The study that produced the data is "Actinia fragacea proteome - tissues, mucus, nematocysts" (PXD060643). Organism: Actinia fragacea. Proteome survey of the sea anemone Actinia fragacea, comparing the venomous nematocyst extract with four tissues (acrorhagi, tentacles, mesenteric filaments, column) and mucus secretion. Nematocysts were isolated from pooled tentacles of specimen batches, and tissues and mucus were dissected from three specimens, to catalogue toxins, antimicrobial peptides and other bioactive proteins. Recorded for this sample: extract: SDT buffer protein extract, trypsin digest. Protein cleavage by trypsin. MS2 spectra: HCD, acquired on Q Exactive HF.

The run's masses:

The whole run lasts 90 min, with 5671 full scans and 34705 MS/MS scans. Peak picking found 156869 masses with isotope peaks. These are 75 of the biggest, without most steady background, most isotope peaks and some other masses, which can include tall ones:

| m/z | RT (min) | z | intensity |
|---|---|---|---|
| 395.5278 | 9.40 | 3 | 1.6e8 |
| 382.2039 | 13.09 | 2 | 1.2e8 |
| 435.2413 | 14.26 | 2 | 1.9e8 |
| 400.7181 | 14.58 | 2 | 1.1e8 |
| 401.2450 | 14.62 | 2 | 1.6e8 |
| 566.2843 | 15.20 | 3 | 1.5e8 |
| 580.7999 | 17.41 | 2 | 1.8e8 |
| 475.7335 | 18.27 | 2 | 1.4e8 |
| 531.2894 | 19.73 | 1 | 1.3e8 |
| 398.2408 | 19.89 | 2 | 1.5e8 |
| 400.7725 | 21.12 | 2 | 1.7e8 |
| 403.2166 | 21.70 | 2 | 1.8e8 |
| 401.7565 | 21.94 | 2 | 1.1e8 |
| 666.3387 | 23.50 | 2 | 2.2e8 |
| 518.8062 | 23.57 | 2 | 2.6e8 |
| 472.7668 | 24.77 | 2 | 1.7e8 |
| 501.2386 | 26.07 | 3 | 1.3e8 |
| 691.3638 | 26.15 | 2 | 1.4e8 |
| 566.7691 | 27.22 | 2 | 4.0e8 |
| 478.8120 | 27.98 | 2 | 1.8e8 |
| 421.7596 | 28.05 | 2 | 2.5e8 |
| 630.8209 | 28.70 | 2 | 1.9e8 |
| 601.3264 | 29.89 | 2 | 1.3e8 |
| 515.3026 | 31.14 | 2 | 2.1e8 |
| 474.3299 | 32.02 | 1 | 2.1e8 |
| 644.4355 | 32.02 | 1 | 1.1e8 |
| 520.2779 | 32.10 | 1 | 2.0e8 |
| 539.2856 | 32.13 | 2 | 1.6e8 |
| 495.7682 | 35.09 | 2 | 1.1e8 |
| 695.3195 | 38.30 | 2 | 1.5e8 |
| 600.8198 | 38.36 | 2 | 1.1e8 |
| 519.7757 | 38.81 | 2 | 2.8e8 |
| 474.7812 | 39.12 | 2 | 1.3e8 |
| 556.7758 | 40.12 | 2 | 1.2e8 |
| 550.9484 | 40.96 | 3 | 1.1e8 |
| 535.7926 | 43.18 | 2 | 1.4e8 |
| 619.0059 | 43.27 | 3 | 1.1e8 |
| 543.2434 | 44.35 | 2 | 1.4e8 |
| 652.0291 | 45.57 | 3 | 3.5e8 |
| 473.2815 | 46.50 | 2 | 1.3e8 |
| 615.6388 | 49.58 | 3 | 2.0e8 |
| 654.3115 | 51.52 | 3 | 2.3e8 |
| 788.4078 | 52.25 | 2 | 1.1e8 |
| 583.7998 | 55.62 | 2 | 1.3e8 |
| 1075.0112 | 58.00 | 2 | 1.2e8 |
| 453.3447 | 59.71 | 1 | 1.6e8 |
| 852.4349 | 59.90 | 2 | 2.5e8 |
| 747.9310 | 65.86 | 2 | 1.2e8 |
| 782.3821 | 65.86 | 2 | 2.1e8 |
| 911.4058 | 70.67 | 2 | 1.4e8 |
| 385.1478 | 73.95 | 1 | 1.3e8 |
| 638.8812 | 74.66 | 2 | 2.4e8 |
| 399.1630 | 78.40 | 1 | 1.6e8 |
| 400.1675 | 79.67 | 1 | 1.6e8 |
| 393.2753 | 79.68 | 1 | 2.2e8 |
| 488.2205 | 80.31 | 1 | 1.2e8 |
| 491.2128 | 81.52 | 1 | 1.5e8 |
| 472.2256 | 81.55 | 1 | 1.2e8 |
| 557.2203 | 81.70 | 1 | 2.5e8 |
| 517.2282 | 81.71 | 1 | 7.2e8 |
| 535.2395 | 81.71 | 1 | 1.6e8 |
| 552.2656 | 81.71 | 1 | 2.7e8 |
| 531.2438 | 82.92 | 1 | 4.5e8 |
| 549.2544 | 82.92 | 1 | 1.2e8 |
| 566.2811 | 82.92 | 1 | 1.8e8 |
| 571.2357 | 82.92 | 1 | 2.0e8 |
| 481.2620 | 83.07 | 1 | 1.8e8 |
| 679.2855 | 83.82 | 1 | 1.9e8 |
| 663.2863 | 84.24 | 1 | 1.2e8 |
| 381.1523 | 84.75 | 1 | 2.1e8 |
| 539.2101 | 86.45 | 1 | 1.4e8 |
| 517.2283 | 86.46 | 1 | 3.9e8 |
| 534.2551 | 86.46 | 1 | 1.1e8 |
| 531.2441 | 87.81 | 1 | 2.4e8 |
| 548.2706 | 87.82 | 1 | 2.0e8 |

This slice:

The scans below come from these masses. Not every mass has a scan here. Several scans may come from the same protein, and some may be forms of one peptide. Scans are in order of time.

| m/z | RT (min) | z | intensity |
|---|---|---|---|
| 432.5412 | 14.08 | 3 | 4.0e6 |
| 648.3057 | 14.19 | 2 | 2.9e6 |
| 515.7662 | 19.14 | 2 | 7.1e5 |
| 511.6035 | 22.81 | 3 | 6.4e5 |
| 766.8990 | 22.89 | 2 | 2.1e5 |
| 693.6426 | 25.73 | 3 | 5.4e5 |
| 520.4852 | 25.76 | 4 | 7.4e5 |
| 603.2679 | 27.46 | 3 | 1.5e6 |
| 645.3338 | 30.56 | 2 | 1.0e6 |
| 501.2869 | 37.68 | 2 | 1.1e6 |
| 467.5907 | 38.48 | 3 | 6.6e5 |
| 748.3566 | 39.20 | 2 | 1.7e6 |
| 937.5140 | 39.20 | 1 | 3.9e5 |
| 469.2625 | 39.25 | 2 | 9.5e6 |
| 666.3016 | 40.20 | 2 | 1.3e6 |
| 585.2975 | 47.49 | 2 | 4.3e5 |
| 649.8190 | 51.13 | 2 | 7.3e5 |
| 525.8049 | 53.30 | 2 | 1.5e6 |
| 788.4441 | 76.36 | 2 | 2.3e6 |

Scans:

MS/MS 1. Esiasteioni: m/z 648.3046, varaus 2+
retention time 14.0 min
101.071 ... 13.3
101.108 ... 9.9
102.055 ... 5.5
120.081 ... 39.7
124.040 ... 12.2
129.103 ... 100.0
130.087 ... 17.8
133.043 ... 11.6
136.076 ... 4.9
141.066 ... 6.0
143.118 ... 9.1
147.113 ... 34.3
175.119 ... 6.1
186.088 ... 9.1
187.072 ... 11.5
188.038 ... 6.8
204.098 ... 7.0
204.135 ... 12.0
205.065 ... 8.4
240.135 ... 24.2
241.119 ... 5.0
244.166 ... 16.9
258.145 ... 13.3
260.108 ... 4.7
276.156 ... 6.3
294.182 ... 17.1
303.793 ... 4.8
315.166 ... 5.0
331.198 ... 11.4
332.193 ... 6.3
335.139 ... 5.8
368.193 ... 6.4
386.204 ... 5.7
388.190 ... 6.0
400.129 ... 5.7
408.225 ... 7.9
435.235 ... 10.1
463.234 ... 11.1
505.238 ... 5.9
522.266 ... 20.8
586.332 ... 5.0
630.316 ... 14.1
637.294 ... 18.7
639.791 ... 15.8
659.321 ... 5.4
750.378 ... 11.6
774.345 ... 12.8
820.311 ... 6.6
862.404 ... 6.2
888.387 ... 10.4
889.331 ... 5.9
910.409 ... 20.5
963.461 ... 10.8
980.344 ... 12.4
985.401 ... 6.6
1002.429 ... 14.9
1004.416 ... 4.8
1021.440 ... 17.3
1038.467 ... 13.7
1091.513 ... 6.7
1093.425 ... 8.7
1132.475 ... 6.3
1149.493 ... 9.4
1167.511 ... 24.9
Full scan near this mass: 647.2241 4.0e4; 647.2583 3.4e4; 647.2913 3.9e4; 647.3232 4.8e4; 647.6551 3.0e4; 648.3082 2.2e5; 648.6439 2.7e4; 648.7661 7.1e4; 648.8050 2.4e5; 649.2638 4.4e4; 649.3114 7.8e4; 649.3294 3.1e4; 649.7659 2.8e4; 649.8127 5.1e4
Proposed peptides:
#1 KEQC[+57.0215]LDNNFK, very high
Protein: Integumentary mucin C.1-like (LOC116298803, A0A6P8IC48, Actinia tenebrosa)
Peak identities:
129.10  y(1)-H2O+
120.08  imm F
147.11  y(1)+
1167.51  y(9)+
240.14  b(2)-H2O+
522.27  y(4)+
910.41  y(7)+
637.29  y(5)+
130.09  y(1)-NH3+
1021.44  y(8)-NH3+
294.18  y(2)+
639.79  precursor-NH3++
1002.43  b(8)+
1038.47  y(8)+
258.15  b(2)+
101.07  imm Q
774.35  b(6)+
133.04  imm C(cam)
750.38  y(6)+
888.39  b(7)+
101.11  a(1)+
1149.49  b(9)+
408.23  y(3)+
985.40  b(8)-NH3+
368.19  b(3)-H2O+
1132.48  b(9)-NH3+
505.24  y(4)-NH3+
386.20  b(3)+
102.06  imm E
659.32  b(5)+
241.12  b(2)-NH3+

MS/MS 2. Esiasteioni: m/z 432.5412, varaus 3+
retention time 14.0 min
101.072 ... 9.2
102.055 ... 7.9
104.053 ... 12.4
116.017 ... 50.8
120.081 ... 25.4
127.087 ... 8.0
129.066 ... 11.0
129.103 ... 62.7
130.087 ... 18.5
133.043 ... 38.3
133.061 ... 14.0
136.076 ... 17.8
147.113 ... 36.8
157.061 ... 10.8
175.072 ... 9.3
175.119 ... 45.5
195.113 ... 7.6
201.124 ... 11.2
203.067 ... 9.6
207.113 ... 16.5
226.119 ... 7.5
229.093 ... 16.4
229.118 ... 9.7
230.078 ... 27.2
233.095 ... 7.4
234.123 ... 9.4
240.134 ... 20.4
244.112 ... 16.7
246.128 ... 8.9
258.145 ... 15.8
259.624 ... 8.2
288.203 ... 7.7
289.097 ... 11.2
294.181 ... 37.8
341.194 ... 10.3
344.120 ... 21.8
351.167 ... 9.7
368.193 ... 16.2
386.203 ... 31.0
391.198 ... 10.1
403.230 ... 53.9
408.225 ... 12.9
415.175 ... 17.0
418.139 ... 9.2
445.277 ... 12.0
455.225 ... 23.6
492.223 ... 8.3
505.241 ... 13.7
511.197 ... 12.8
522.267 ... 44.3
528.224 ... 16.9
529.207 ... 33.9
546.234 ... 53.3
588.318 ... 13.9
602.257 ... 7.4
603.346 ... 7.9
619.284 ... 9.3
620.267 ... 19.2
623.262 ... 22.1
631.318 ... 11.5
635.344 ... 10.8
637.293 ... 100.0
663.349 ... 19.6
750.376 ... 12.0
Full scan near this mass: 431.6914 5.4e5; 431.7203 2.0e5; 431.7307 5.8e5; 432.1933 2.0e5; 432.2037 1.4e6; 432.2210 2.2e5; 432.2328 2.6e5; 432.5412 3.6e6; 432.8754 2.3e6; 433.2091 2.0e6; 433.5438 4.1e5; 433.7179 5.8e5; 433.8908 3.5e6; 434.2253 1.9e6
Same neutral mass as scan 1, at another charge and at about the same time. Recurring here: scan 1's b(2)+, b(3)+, y(1)+, y(2)+, y(3)+, y(4)+, y(5)+ and y(6)+.
Proposed peptides:
#1 KEQC[+57.0215]LDNNFK, very high
Protein: Integumentary mucin C.1-like (LOC116298803, A0A6P8IC48, Actinia tenebrosa)
Peak identities:
637.29  y(5)+
129.10  y(1)-H2O+
546.23  b(4)+
522.27  y(4)+
133.04  imm C(cam)
294.18  y(2)+
147.11  y(1)+
529.21  b(4)-NH3+
386.20  b(3)+
230.08  internal-DN
120.08  imm F
344.12  internal-DNN
240.13  b(2)-H2O+
620.27  y(5)-NH3+
130.09  y(1)-NH3+
528.22  b(4)-H2O+
229.09  internal-NN
368.19  b(3)-H2O+
258.15  b(2)+
505.24  y(4)-NH3+
408.23  y(3)+
750.38  y(6)+
201.12  internal-LD-CO
289.10  internal-QC[+57.0215]
391.20  y(3)-NH3+
229.12  internal-LD
619.28  y(5)-H2O+
418.14  internal-EQC[+57.0215]
101.07  imm Q
102.06  imm E

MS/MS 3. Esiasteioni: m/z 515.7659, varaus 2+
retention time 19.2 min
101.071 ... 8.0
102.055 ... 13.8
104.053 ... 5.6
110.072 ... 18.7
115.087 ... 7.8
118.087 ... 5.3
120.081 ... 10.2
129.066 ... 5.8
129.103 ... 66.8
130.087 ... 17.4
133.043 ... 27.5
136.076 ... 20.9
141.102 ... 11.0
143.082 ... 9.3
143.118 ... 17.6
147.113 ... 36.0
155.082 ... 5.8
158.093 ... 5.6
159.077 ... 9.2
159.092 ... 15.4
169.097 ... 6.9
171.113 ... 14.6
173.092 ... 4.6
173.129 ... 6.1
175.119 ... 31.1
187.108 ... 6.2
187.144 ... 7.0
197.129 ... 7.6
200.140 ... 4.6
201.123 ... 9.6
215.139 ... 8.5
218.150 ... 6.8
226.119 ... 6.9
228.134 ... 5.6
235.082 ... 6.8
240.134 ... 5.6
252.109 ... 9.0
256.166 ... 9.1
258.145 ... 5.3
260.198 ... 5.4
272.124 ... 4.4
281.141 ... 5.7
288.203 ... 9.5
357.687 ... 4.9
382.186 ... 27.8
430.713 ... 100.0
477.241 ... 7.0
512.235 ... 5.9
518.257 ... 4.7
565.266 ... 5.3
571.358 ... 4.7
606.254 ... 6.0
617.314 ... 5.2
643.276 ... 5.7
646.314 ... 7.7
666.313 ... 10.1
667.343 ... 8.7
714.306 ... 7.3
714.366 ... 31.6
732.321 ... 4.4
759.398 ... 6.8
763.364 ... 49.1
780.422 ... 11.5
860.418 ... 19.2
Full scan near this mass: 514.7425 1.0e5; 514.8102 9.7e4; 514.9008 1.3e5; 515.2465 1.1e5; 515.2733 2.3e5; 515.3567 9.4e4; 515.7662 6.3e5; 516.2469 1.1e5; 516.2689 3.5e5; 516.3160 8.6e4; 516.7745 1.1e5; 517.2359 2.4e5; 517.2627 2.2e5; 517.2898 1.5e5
Proposed peptides:
#1 VAPPTSEMAK, very high
Protein: Piwi-like protein 1 (LOC116294737, A0A6P8HSQ4, Actinia tenebrosa)
Peak identities:
430.71  y(8)++
129.10  y(1)-H2O+
763.36  y(7)+
147.11  y(1)+
382.19  y(7)++
860.42  y(8)+
143.12  a(2)+
130.09  y(1)-NH3+
171.11  b(2)+
102.06  imm E
666.31  y(6)+
201.12  y(2)-NH3+
218.15  y(2)+
512.24  internal-PPTSE
643.28  internal-PPTSEM
104.05  imm M
565.27  y(5)+
200.14  y(2)-H2O+

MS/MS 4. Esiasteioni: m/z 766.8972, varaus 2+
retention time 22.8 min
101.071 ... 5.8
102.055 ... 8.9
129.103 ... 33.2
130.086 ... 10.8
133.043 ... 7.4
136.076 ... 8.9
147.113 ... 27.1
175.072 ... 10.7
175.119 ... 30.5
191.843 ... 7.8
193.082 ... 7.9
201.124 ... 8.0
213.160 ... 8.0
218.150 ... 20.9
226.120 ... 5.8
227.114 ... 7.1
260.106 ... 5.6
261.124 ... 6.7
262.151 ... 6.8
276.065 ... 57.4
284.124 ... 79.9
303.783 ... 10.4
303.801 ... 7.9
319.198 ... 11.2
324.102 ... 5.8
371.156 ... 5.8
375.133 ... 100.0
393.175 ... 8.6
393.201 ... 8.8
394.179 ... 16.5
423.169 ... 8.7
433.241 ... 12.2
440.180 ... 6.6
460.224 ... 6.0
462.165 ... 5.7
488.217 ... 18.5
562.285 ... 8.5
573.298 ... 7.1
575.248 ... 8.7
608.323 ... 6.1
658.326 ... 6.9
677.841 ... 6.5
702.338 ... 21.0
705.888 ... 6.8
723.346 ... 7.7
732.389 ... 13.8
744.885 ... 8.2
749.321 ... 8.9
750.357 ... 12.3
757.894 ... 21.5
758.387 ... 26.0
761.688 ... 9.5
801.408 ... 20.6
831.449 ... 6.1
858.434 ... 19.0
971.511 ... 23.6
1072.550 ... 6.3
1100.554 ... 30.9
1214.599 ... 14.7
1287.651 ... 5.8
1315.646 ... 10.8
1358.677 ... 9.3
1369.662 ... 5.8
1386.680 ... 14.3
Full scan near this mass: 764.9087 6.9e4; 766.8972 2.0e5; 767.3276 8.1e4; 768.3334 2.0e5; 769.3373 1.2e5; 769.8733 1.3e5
Proposed peptides:
#1 SRETVEVGLENTAK, high
Protein: 15-oxoprostaglandin 13-reductase (LOC116302321, A0A6P8IL17, Actinia tenebrosa)
Peak identities:
129.10  y(1)-H2O+
1100.55  b(10)+
147.11  y(1)+
758.39  precursor-NH3++
971.51  b(9)+
757.89  precursor-H2O++
702.34  b(6)+
218.15  y(2)+
801.41  b(7)+
858.43  b(8)+
1214.60  b(11)+
1386.68  b(13)+
732.39  y(7)+
433.24  y(4)+
319.20  y(3)+
130.09  y(1)-NH3+
1315.65  b(12)+
102.06  imm E
562.29  y(5)+
201.12  y(2)-NH3+
573.30  b(5)+
227.11  b(2)-NH3+
658.33  b(12)++
831.45  y(8)+
1287.65  a(12)+
1369.66  b(13)-NH3+

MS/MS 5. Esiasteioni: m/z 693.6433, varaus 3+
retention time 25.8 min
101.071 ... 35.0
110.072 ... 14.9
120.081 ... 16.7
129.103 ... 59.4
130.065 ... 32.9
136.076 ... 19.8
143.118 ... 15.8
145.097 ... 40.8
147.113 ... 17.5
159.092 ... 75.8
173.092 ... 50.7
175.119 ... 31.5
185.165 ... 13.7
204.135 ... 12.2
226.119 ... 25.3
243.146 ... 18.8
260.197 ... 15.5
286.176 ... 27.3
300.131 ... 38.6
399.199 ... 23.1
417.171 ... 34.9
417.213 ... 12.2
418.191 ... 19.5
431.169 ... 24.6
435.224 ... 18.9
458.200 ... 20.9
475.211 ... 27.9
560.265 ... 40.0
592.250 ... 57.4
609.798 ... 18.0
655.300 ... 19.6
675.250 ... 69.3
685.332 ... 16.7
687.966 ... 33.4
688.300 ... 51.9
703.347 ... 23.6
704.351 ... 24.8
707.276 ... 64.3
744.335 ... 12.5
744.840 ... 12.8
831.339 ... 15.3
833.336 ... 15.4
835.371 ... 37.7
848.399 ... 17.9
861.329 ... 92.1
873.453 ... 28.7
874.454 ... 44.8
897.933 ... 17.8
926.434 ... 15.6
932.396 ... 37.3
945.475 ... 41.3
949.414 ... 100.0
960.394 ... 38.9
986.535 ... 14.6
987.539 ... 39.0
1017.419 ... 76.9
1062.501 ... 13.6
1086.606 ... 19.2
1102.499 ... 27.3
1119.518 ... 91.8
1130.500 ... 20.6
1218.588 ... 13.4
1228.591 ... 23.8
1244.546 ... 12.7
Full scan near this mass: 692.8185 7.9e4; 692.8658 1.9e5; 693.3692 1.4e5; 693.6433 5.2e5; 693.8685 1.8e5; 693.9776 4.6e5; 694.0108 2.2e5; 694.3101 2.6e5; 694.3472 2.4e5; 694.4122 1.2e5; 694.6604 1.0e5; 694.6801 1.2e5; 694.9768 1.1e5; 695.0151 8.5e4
Proposed peptides:
#1 DRADC[+57.0215]GWVGINKDQC[+57.0215]ER, very high
Protein: Integumentary mucin C.1-like (LOC116298803, A0A6P8IC48, Actinia tenebrosa)
Peak identities:
949.41  y(7)+
861.33  b(7)+
1119.52  y(9)+
1017.42  b(9)+
159.09  imm W
675.25  b(6)+
707.28  y(5)+
592.25  y(4)+
688.30  precursor-NH3+++ 13C
560.27  y(9)++
960.39  b(8)+
835.37  y(6)+
932.40  y(7)-NH3+
101.07  imm Q
687.97  precursor-NH3+++
175.12  y(1)+
475.21  y(7)++
1102.50  y(9)-NH3+
431.17  b(7)++
458.20  b(4)+
1130.50  b(10)+
655.30  y(16)+++
418.19  y(6)++
243.15  internal-NK
609.80  y(10)++
833.34  a(7)+
1062.50  y(8)+
1218.59  y(10)+
744.84  b(13)++ 13C
1244.55  b(11)+
744.34  b(13)++

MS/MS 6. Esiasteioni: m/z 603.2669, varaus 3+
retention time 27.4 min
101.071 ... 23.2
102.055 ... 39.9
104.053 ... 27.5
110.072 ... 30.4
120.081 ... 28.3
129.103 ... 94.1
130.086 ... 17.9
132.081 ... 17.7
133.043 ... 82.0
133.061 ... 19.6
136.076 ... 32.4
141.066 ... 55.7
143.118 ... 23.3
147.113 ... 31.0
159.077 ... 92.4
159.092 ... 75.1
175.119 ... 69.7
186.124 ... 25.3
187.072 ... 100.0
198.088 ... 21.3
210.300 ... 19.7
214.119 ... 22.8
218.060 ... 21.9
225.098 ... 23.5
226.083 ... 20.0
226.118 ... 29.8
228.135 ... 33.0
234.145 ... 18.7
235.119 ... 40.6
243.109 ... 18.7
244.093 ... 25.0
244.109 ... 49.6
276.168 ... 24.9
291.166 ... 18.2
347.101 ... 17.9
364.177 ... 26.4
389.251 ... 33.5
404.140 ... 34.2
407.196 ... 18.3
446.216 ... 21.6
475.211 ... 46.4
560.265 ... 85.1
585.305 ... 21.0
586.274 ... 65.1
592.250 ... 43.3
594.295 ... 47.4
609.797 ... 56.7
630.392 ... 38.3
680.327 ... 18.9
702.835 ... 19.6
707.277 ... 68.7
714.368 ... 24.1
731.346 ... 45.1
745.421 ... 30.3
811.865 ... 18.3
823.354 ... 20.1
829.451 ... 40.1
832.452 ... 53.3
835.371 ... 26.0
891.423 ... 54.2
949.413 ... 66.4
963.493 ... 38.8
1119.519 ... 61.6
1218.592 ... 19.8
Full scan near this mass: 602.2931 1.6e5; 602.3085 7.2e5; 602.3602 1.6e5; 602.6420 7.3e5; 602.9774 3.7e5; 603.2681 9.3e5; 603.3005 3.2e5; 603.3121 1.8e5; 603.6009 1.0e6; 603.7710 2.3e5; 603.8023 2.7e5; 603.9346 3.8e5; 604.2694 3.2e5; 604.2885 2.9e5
Compared with scan 5, this peptide measures about 271.13 Da lighter. The peaks in common include that scan's y(5)+, y(6)+, y(7)+, y(7)++, y(9)+, y(9)++, y(10)+ and y(10)++. Moved by the same mass: that scan's b(4)+ to 187.07 (b(2)+ here).
Proposed peptides:
#1 ADC[+57.0215]GWVGINKDQC[+57.0215]ER, very high
Protein: Integumentary mucin C.1-like (LOC116298803, A0A6P8IC48, Actinia tenebrosa)
Peak identities:
187.07  b(2)+
159.08  a(2)+
560.27  y(9)++
133.04  imm C(cam)
159.09  imm W
175.12  y(1)+
707.28  y(5)+
949.41  y(7)+
1119.52  y(9)+
609.80  y(10)++
475.21  y(7)++
731.35  y(12)++
592.25  y(4)+
102.06  imm E
404.14  internal-C[+57.0215]GW
835.37  y(6)+
101.07  imm Q
1218.59  y(10)+
702.84  y(11)++
347.10  b(3)+

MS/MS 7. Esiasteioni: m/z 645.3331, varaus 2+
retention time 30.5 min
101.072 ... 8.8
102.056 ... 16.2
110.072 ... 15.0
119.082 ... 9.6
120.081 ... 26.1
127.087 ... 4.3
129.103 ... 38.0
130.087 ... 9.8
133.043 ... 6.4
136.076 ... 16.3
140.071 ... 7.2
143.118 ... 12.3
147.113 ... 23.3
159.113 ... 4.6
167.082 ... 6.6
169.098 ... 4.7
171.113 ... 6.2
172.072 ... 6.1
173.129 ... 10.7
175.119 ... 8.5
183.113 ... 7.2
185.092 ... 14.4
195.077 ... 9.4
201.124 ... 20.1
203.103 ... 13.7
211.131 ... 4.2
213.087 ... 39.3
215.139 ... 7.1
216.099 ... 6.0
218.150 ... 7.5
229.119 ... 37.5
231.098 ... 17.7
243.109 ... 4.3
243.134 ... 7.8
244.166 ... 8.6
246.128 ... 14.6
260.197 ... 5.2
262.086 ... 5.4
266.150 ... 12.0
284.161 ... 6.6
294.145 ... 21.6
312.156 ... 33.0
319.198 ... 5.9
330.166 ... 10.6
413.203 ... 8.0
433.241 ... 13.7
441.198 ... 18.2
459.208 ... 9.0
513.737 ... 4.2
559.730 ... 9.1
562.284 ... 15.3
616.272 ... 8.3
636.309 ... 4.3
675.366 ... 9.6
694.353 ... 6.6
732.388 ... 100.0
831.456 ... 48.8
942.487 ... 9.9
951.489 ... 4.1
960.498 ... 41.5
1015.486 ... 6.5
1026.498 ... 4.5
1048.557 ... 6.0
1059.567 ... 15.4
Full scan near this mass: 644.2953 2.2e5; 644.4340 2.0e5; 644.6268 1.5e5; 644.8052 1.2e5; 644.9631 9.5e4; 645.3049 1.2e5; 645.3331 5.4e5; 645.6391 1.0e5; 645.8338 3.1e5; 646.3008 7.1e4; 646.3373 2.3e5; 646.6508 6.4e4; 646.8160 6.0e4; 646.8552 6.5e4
Against scan 4, this peptide measures about 243.13 Da lighter. Shared peaks include that scan's y(1)+, y(2)+, y(3)+, y(4)+, y(5)+, y(7)+ and y(8)+. Moved by the same mass: that scan's b(5)+ to 330.17 (b(3)+ here), b(6)+ to 459.21 (b(4)+ here).
Proposed peptides:
#1 ETVEVGLENTAK, very high
Protein: 15-oxoprostaglandin 13-reductase (LOC116302321, A0A6P8IL17, Actinia tenebrosa)
Peak identities:
732.39  y(7)+
831.46  y(8)+
960.50  y(9)+
213.09  b(2)-H2O+
129.10  y(1)-H2O+
229.12  internal-VE
312.16  b(3)-H2O+
147.11  y(1)+
201.12  y(2)-NH3+
441.20  b(4)-H2O+
231.10  b(2)+
102.06  a(1)+
1059.57  y(10)+
562.28  y(5)+
203.10  a(2)+
433.24  y(4)+
143.12  internal-GL-CO
330.17  b(3)+
942.49  y(9)-H2O+
130.09  y(1)-NH3+
675.37  y(6)+
459.21  b(4)+
243.13  internal-LE
218.15  y(2)+
215.14  internal-LE-CO
171.11  internal-GL
216.10  internal-NT
319.20  y(3)+

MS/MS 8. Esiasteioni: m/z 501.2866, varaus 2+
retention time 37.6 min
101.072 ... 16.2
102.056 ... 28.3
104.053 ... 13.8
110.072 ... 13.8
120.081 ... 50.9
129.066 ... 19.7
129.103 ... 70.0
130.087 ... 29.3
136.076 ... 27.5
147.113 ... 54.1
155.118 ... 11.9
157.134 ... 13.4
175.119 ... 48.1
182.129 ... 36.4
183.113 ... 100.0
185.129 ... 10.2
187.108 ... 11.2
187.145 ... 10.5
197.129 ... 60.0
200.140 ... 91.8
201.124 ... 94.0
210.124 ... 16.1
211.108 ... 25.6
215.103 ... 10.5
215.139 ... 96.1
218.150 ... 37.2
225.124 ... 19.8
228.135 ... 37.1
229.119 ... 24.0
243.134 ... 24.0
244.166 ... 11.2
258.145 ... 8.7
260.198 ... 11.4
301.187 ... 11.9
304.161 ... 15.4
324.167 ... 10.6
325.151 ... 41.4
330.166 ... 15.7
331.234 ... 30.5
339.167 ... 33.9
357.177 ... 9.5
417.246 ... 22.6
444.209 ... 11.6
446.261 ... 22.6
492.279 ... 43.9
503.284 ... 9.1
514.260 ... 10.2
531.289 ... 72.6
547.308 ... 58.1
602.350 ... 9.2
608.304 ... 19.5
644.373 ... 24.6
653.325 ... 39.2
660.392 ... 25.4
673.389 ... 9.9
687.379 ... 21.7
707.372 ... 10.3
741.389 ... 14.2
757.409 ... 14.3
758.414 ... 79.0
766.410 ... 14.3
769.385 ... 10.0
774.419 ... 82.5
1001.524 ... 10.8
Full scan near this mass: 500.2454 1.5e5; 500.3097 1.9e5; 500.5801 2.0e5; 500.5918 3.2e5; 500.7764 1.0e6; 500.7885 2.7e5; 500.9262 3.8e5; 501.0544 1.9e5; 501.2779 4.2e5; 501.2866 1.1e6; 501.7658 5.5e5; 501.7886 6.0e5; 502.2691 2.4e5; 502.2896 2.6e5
Proposed peptides:
#1 QVNLTDLAK, very high
Protein: PrdX deacylase domain-containing protein 1 (LOC116307047, A0A6P8IZR7, Actinia tenebrosa)
Peak identities:
201.12  y(2)-NH3+
200.14  a(2)+
129.10  y(1)-H2O+
547.31  y(5)+
147.11  y(1)+
492.28  precursor-H2O++
325.15  b(3)-NH3+
653.33  b(6)-H2O+
218.15  y(2)+
228.14  b(2)+
331.23  y(3)+
130.09  y(1)-NH3+
211.11  b(2)-NH3+
660.39  y(6)+
446.26  y(4)+
101.07  a(1)+
210.12  b(2)-H2O+
330.17  internal-LTD
766.41  b(7)-H2O+
757.41  y(7)-NH3+
444.21  internal-NLTD
324.17  b(3)-H2O+

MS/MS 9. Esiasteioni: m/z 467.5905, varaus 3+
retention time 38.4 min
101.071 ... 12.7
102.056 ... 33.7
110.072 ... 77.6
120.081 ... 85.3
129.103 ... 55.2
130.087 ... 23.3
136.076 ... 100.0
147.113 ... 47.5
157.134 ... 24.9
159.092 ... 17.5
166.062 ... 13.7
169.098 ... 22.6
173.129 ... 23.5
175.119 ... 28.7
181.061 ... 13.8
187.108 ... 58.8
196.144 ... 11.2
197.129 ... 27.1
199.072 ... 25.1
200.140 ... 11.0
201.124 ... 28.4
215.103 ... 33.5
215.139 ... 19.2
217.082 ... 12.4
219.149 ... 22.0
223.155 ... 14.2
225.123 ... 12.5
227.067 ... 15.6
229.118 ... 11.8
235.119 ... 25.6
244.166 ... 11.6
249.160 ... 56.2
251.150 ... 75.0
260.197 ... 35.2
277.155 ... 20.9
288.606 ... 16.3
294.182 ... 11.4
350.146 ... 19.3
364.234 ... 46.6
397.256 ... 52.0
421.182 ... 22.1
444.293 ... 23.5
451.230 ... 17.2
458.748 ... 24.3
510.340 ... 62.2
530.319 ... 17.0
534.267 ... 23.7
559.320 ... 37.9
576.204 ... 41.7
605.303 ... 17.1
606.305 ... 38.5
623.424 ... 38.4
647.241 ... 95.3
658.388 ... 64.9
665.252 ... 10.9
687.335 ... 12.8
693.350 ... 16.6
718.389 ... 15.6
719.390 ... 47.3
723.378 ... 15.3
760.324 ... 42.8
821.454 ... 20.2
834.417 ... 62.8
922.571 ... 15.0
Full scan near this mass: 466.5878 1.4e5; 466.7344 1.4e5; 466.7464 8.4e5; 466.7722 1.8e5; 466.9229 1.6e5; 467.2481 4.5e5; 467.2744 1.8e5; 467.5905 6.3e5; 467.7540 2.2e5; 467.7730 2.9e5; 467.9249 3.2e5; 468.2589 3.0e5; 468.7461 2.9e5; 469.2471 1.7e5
Proposed peptides:
#1 Q[+0.9840]DPHDALILHLK, very high
Protein: hydroxymethylbilane synthase (LOC116295972, A0A6P8HTS0, Actinia tenebrosa)
Peak identities:
647.24  b(6)-H2O+
110.07  imm H
510.34  y(4)+
129.10  y(1)-H2O+
397.26  y(3)+
147.11  y(1)+
364.23  internal-ILH
760.32  b(7)-H2O+
576.20  b(5)-H2O+
623.42  y(5)+
260.20  y(2)+
102.06  a(1)+
534.27  internal-PHDAL
130.09  y(1)-NH3+
421.18  internal-PHDA
350.15  internal-DPH
530.32  y(9)++
288.61  b(5)-H2O++
227.07  b(2)-H2O+
922.57  y(8)+
217.08  a(2)+
665.25  b(6)+

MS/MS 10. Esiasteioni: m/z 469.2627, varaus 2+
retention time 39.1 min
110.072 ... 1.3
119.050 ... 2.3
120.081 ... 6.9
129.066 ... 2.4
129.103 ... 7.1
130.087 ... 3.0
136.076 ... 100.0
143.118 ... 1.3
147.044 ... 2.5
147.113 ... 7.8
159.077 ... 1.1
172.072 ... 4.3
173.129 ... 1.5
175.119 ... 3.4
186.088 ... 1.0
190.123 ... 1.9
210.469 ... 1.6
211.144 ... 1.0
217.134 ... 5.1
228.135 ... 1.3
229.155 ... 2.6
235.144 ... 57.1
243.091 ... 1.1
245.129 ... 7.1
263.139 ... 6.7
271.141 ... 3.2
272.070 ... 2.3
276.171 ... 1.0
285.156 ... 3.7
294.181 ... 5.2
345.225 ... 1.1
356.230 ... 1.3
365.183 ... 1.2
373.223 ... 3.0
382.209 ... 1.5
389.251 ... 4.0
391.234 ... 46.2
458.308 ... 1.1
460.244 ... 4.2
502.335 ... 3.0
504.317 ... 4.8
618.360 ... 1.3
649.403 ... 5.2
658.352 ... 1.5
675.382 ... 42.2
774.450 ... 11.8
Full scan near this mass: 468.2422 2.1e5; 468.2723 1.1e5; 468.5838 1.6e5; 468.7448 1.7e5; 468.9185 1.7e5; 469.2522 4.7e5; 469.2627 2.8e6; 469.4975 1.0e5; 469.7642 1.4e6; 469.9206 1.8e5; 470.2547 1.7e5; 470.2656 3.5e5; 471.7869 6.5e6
Proposed peptides:
#1 YVGNLPFK, very high
Protein: Glycine-rich RNA-binding protein 10-like (LOC116299048, A0A6P8I6E6, Actinia tenebrosa)
Peak identities:
136.08  imm Y
235.14  a(2)+
391.23  y(3)+
675.38  y(6)+
774.45  y(7)+
147.11  y(1)+
245.13  b(2)-H2O+
129.10  y(1)-H2O+
120.08  imm F
263.14  b(2)+
294.18  y(2)+
504.32  y(4)+
172.07  internal-GN
285.16  internal-GNL
271.14  internal-VGN
373.22  y(3)-H2O+
130.09  y(1)-NH3+
658.35  y(6)-NH3+
382.21  internal-GNLP
618.36  y(5)+
228.14  internal-NL
211.14  internal-LP
276.17  y(2)-H2O+

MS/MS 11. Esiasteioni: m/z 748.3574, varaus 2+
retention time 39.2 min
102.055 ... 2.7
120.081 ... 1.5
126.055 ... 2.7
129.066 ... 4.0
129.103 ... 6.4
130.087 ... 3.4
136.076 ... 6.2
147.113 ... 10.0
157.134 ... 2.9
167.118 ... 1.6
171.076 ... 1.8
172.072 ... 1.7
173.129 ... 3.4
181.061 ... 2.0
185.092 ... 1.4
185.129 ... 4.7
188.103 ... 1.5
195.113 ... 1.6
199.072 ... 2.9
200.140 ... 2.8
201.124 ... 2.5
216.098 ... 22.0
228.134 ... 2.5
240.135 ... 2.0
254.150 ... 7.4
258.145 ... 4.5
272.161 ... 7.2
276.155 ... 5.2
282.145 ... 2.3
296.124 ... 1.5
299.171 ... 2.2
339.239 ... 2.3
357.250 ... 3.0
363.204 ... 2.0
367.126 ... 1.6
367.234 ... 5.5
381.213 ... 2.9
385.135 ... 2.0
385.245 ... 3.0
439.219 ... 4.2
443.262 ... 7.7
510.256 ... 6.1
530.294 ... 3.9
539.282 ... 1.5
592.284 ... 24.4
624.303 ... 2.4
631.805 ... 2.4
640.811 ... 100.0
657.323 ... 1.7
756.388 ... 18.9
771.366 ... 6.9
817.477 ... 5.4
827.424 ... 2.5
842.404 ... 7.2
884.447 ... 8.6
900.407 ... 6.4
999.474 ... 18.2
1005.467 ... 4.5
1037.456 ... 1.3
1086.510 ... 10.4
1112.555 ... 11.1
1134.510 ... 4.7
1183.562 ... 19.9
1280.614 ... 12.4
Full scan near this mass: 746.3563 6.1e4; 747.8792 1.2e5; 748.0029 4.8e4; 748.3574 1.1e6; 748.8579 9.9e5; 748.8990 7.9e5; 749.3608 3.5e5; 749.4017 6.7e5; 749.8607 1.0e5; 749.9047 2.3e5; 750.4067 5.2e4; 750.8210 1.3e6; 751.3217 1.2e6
Proposed peptides:
#1 TNPPSVENFAYEK, very high
Protein: 15-oxoprostaglandin 13-reductase (LOC116302321, A0A6P8IL17, Actinia tenebrosa)
Peak identities:
640.81  y(11)++
592.28  y(10)++
216.10  b(2)+
1183.56  y(10)+
999.47  y(8)+
1280.61  y(11)+
1086.51  y(9)+
147.11  y(1)+
771.37  y(6)+
129.10  y(1)-H2O+
900.41  y(7)+
136.08  imm Y
510.26  y(4)+
276.16  y(2)+
258.15  y(2)-H2O+
439.22  y(3)+
130.09  y(1)-NH3+
381.21  internal-PPSV
199.07  b(2)-NH3+
102.06  imm E
624.30  internal-PPSVEN
631.81  y(11)-H2O++
282.15  internal-PPS
657.32  y(5)+
195.11  internal-PP
167.12  internal-PP-CO
188.10  a(2)+
120.08  imm F
296.12  b(3)-NH3+
185.09  internal-PS

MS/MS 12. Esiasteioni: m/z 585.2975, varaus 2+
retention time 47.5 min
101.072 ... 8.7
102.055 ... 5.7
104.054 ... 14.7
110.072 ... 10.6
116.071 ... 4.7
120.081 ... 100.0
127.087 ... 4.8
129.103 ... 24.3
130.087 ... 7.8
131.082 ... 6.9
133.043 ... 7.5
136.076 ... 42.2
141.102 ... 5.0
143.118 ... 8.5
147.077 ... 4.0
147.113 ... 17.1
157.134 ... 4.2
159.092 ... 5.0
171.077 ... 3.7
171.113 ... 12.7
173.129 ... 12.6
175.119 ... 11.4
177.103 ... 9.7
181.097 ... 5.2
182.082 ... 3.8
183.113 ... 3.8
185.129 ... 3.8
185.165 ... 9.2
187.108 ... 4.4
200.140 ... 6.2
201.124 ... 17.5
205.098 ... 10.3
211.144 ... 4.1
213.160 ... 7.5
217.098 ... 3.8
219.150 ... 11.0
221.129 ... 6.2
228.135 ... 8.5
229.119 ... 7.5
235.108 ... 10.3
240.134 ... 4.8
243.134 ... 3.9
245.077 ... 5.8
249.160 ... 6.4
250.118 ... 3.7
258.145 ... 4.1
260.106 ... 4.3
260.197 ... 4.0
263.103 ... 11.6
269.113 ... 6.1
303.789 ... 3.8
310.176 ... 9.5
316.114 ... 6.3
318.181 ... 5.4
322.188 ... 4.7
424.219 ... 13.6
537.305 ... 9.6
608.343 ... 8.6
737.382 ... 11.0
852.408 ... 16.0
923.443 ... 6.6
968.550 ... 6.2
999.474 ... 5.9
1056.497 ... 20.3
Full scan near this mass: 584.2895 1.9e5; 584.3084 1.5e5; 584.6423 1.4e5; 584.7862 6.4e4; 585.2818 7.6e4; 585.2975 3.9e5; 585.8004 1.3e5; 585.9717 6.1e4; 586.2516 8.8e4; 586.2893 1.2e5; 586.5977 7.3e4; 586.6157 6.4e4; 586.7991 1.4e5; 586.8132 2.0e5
Proposed peptides:
#1 LGFDEAINYK, very high
Protein: 15-oxoprostaglandin 13-reductase (LOC116302321, A0A6P8IL17, Actinia tenebrosa)
Peak identities:
120.08  imm F
136.08  imm Y
129.10  y(1)-H2O+
1056.50  y(9)+
147.11  y(1)+
852.41  y(7)+
424.22  y(3)+
171.11  b(2)+
263.10  internal-FD
737.38  y(6)+
205.10  internal-GF
235.11  internal-FD-CO
177.10  internal-GF-CO
537.31  y(4)+
310.18  y(2)+
608.34  y(5)+
143.12  a(2)+
228.14  internal-IN
130.09  y(1)-NH3+
316.11  internal-DEA
200.14  internal-IN-CO
999.47  y(8)+
245.08  internal-DE
102.06  imm E
318.18  b(3)+
157.13  internal-AI-CO
185.13  internal-AI

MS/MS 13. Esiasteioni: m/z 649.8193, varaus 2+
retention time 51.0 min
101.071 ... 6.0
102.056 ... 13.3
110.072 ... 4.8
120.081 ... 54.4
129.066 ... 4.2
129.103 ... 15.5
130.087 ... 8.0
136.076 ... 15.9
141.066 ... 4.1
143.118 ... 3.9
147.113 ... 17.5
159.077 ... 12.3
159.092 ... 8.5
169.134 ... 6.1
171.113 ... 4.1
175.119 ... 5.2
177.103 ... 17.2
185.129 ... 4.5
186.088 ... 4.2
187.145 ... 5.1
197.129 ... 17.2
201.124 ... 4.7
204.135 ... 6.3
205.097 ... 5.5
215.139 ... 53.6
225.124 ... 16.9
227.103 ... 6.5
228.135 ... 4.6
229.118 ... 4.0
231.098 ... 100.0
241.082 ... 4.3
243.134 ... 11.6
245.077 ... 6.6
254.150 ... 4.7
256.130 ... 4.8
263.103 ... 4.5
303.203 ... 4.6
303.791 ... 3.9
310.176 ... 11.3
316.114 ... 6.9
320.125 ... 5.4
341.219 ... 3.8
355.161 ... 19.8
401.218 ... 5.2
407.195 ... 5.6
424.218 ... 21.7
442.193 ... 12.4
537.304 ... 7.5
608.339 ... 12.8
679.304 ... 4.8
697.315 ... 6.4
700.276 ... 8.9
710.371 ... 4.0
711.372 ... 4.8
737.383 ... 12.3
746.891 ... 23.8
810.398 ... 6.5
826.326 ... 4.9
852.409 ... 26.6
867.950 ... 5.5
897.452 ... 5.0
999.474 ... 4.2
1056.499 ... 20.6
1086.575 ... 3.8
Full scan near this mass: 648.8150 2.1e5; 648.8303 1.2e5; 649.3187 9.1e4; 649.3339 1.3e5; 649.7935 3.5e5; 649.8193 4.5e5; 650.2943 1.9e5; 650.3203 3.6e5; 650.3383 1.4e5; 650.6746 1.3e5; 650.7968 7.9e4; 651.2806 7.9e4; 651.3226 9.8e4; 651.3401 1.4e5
Against scan 12, the neutral mass is about 129.04 Da heavier. Recurring here: that scan's y(2)+, y(3)+, y(4)+, y(5)+, y(6)+, y(7)+, y(8)+ and y(9)+.
Proposed peptides:
#1 ELGFDEAINYK, very high
Protein: 15-oxoprostaglandin 13-reductase (LOC116302321, A0A6P8IL17, Actinia tenebrosa)
Peak identities:
120.08  imm F
215.14  a(2)+
852.41  y(7)+
424.22  y(3)+
1056.50  y(9)+
147.11  y(1)+
177.10  internal-GF-CO
225.12  b(2)-H2O+
136.08  imm Y
129.10  y(1)-H2O+
102.06  a(1)+
608.34  y(5)+
737.38  y(6)+
243.13  b(2)+
310.18  y(2)+
130.09  y(1)-NH3+
537.30  y(4)+
316.11  internal-DEA
245.08  internal-DE
407.20  y(3)-NH3+
205.10  internal-GF
320.13  internal-GFD
228.14  internal-IN
185.13  internal-AI
263.10  internal-FD
999.47  y(8)+
171.11  internal-LG
143.12  internal-LG-CO

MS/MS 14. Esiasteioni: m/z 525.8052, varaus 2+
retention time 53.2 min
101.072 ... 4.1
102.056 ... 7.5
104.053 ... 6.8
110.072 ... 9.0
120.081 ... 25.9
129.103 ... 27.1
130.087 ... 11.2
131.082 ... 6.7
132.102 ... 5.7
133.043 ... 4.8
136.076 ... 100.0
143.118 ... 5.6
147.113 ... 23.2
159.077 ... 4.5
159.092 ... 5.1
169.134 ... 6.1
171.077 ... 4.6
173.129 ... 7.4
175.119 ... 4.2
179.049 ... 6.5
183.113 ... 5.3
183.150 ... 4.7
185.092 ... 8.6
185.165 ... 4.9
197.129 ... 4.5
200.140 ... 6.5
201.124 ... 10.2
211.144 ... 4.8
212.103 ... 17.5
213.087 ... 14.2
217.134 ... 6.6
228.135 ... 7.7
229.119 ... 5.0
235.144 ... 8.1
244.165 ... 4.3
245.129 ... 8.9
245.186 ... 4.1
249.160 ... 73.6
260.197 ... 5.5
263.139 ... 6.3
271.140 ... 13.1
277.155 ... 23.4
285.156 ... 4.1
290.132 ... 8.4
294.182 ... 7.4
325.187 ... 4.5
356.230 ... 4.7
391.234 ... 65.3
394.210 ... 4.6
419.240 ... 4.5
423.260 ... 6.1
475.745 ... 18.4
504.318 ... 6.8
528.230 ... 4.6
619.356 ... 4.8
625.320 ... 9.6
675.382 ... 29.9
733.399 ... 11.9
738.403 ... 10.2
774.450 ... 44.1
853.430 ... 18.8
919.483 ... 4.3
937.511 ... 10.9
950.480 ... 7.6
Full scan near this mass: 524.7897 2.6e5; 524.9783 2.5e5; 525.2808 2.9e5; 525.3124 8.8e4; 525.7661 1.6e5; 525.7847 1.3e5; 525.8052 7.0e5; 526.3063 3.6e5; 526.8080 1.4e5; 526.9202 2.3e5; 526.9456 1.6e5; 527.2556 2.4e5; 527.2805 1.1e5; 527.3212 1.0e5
Against scan 10, the neutral mass is about 113.09 Da heavier. Recurring here: that scan's y(1)+, y(2)+, y(3)+, y(4)+, y(6)+ and y(7)+.
Proposed peptides:
#1 LYVGNLPFK, very high
Protein: Glycine-rich RNA-binding protein 10-like (LOC116299048, A0A6P8I6E6, Actinia tenebrosa)
Peak identities:
136.08  imm Y
249.16  a(2)+
391.23  y(3)+
774.45  y(7)+
675.38  y(6)+
129.10  y(1)-H2O+
120.08  imm F
277.16  b(2)+
147.11  y(1)+
271.14  internal-VGN
130.09  y(1)-NH3+
937.51  y(8)+
245.13  internal-PF
235.14  internal-YV-CO
228.14  internal-NL
294.18  y(2)+
504.32  y(4)+
217.13  internal-PF-CO
200.14  internal-NL-CO
263.14  internal-YV
211.14  internal-LP
183.15  internal-LP-CO
325.19  internal-NLP
285.16  internal-GNL
Probable second peptide in the scan: VPDISDYIK, 2+, precursor 525.28. Ions: b(2)+ 197.13, y(2)+ 260.20, y(3)+ 423.26, y(5)+ 625.32, y(6)+ 738.40, y(7)+ 853.43, y(8)+ 950.48

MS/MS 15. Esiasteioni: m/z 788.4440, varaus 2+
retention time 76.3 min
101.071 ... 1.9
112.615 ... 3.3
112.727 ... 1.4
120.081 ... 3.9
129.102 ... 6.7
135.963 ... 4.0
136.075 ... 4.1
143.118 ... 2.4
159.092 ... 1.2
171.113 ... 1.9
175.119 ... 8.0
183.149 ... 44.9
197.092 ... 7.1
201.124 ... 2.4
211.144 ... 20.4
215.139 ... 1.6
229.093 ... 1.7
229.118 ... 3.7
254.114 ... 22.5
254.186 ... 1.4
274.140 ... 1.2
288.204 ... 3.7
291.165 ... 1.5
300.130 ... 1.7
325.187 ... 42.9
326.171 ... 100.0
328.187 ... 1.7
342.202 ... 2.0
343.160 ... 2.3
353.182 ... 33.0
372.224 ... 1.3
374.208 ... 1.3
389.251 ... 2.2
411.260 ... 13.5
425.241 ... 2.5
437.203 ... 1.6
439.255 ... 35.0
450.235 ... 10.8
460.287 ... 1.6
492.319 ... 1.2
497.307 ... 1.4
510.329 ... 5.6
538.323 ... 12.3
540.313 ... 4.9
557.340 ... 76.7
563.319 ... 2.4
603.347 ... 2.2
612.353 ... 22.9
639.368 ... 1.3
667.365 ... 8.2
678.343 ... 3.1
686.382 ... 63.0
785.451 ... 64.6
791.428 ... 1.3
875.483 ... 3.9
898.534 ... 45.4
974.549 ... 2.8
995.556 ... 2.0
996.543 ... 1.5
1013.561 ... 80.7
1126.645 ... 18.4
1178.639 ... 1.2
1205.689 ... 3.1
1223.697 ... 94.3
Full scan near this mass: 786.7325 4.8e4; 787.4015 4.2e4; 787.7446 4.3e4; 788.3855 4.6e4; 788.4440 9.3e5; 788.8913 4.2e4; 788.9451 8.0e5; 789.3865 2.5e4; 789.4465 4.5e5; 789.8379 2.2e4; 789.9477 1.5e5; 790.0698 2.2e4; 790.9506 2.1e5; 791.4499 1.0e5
Proposed peptides:
#1 VN[-17.0265]GVPLDLVEPATLR, moderate
Protein: Small ribosomal subunit protein uS9 (LOC116306822, A0A6P8J007, Actinia tenebrosa), if the peptide is right
Peak identities:
326.17  internal-PLD
1223.70  y(11)+
1013.56  y(9)+
557.34  y(5)+
785.45  y(7)+
686.38  y(6)+
898.53  y(8)+
183.15  internal-PL-CO
325.19  a(4)+
439.26  internal-PLDL
353.18  b(4)+
612.35  y(11)++
254.11  b(3)+
211.14  internal-PL
1126.65  y(10)+
538.32  internal-PLDLV
450.24  b(5)+
667.37  internal-PLDLVE
175.12  y(1)+
197.09  b(2)+
540.31  y(5)-NH3+
288.20  y(2)+
229.12  internal-LD
678.34  b(7)+
1205.69  y(11)-H2O+
425.24  internal-VPLD
201.12  internal-LD-CO
563.32  b(6)+
603.35  y(11)-H2O++
389.25  y(3)+
342.20  internal-LDL
995.56  y(9)-H2O+
328.19  internal-DLV
460.29  y(4)+
215.14  internal-TL
996.54  y(9)-NH3+
372.22  y(3)-NH3+
791.43  b(8)+

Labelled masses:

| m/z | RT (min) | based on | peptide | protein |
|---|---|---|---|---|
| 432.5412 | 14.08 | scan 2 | KEQC[+57.0215]LDNNFK | Integumentary mucin C.1-like (A0A6P8IC48) |
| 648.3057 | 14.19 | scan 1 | KEQC[+57.0215]LDNNFK | Integumentary mucin C.1-like (A0A6P8IC48) |
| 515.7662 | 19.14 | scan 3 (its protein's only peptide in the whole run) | VAPPTSEMAK | Piwi-like protein 1 (A0A6P8HSQ4) (rests on one peptide) |
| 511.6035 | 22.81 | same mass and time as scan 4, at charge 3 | SRETVEVGLENTAK | 15-oxoprostaglandin 13-reductase (A0A6P8IL17) |
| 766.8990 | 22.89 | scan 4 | SRETVEVGLENTAK | 15-oxoprostaglandin 13-reductase (A0A6P8IL17) |
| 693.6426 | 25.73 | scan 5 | DRADC[+57.0215]GWVGINKDQC[+57.0215]ER | Integumentary mucin C.1-like (A0A6P8IC48) |
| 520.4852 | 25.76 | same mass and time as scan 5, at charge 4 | DRADC[+57.0215]GWVGINKDQC[+57.0215]ER | Integumentary mucin C.1-like (A0A6P8IC48) |
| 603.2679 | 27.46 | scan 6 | ADC[+57.0215]GWVGINKDQC[+57.0215]ER | Integumentary mucin C.1-like (A0A6P8IC48) |
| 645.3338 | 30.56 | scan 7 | ETVEVGLENTAK | 15-oxoprostaglandin 13-reductase (A0A6P8IL17) |
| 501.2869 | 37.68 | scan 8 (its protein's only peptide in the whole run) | QVNLTDLAK | PrdX deacylase domain-containing protein 1 (A0A6P8IZR7) (rests on one peptide) |
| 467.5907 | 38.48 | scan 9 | Q[+0.9840]DPHDALILHLK | hydroxymethylbilane synthase (A0A6P8HTS0) |
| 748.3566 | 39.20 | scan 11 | TNPPSVENFAYEK | 15-oxoprostaglandin 13-reductase (A0A6P8IL17) |
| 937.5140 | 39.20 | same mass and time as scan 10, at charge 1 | YVGNLPFK | Glycine-rich RNA-binding protein 10-like (A0A6P8I6E6) |
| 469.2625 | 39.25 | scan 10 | YVGNLPFK | Glycine-rich RNA-binding protein 10-like (A0A6P8I6E6) |
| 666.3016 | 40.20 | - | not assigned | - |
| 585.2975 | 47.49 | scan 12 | LGFDEAINYK | 15-oxoprostaglandin 13-reductase (A0A6P8IL17) |
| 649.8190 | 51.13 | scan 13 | ELGFDEAINYK | 15-oxoprostaglandin 13-reductase (A0A6P8IL17) |
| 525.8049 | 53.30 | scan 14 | LYVGNLPFK | Glycine-rich RNA-binding protein 10-like (A0A6P8I6E6) |
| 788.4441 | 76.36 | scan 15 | VN[-17.0265]GVPLDLVEPATLR (uncertain) | Small ribosomal subunit protein uS9 (A0A6P8J007), if the peptide is right |

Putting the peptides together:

- Scans 1, 2, 5 and 6: 3 peptides of Integumentary mucin C.1-like (LOC116298803, A0A6P8IC48, Actinia tenebrosa). These scans cover residues 99-108 and 143-159 of its 184 residues.
- Scans 4, 7, 11, 12 and 13: 5 peptides of 15-oxoprostaglandin 13-reductase (LOC116302321, A0A6P8IL17, Actinia tenebrosa). These scans cover residues 17-29, 203-213 and 319-332 of its 353 residues.
- Scans 10 and 14: 2 peptides of Glycine-rich RNA-binding protein 10-like (LOC116299048, A0A6P8I6E6, Actinia tenebrosa). These scans cover residues 10-18 of its 224 residues.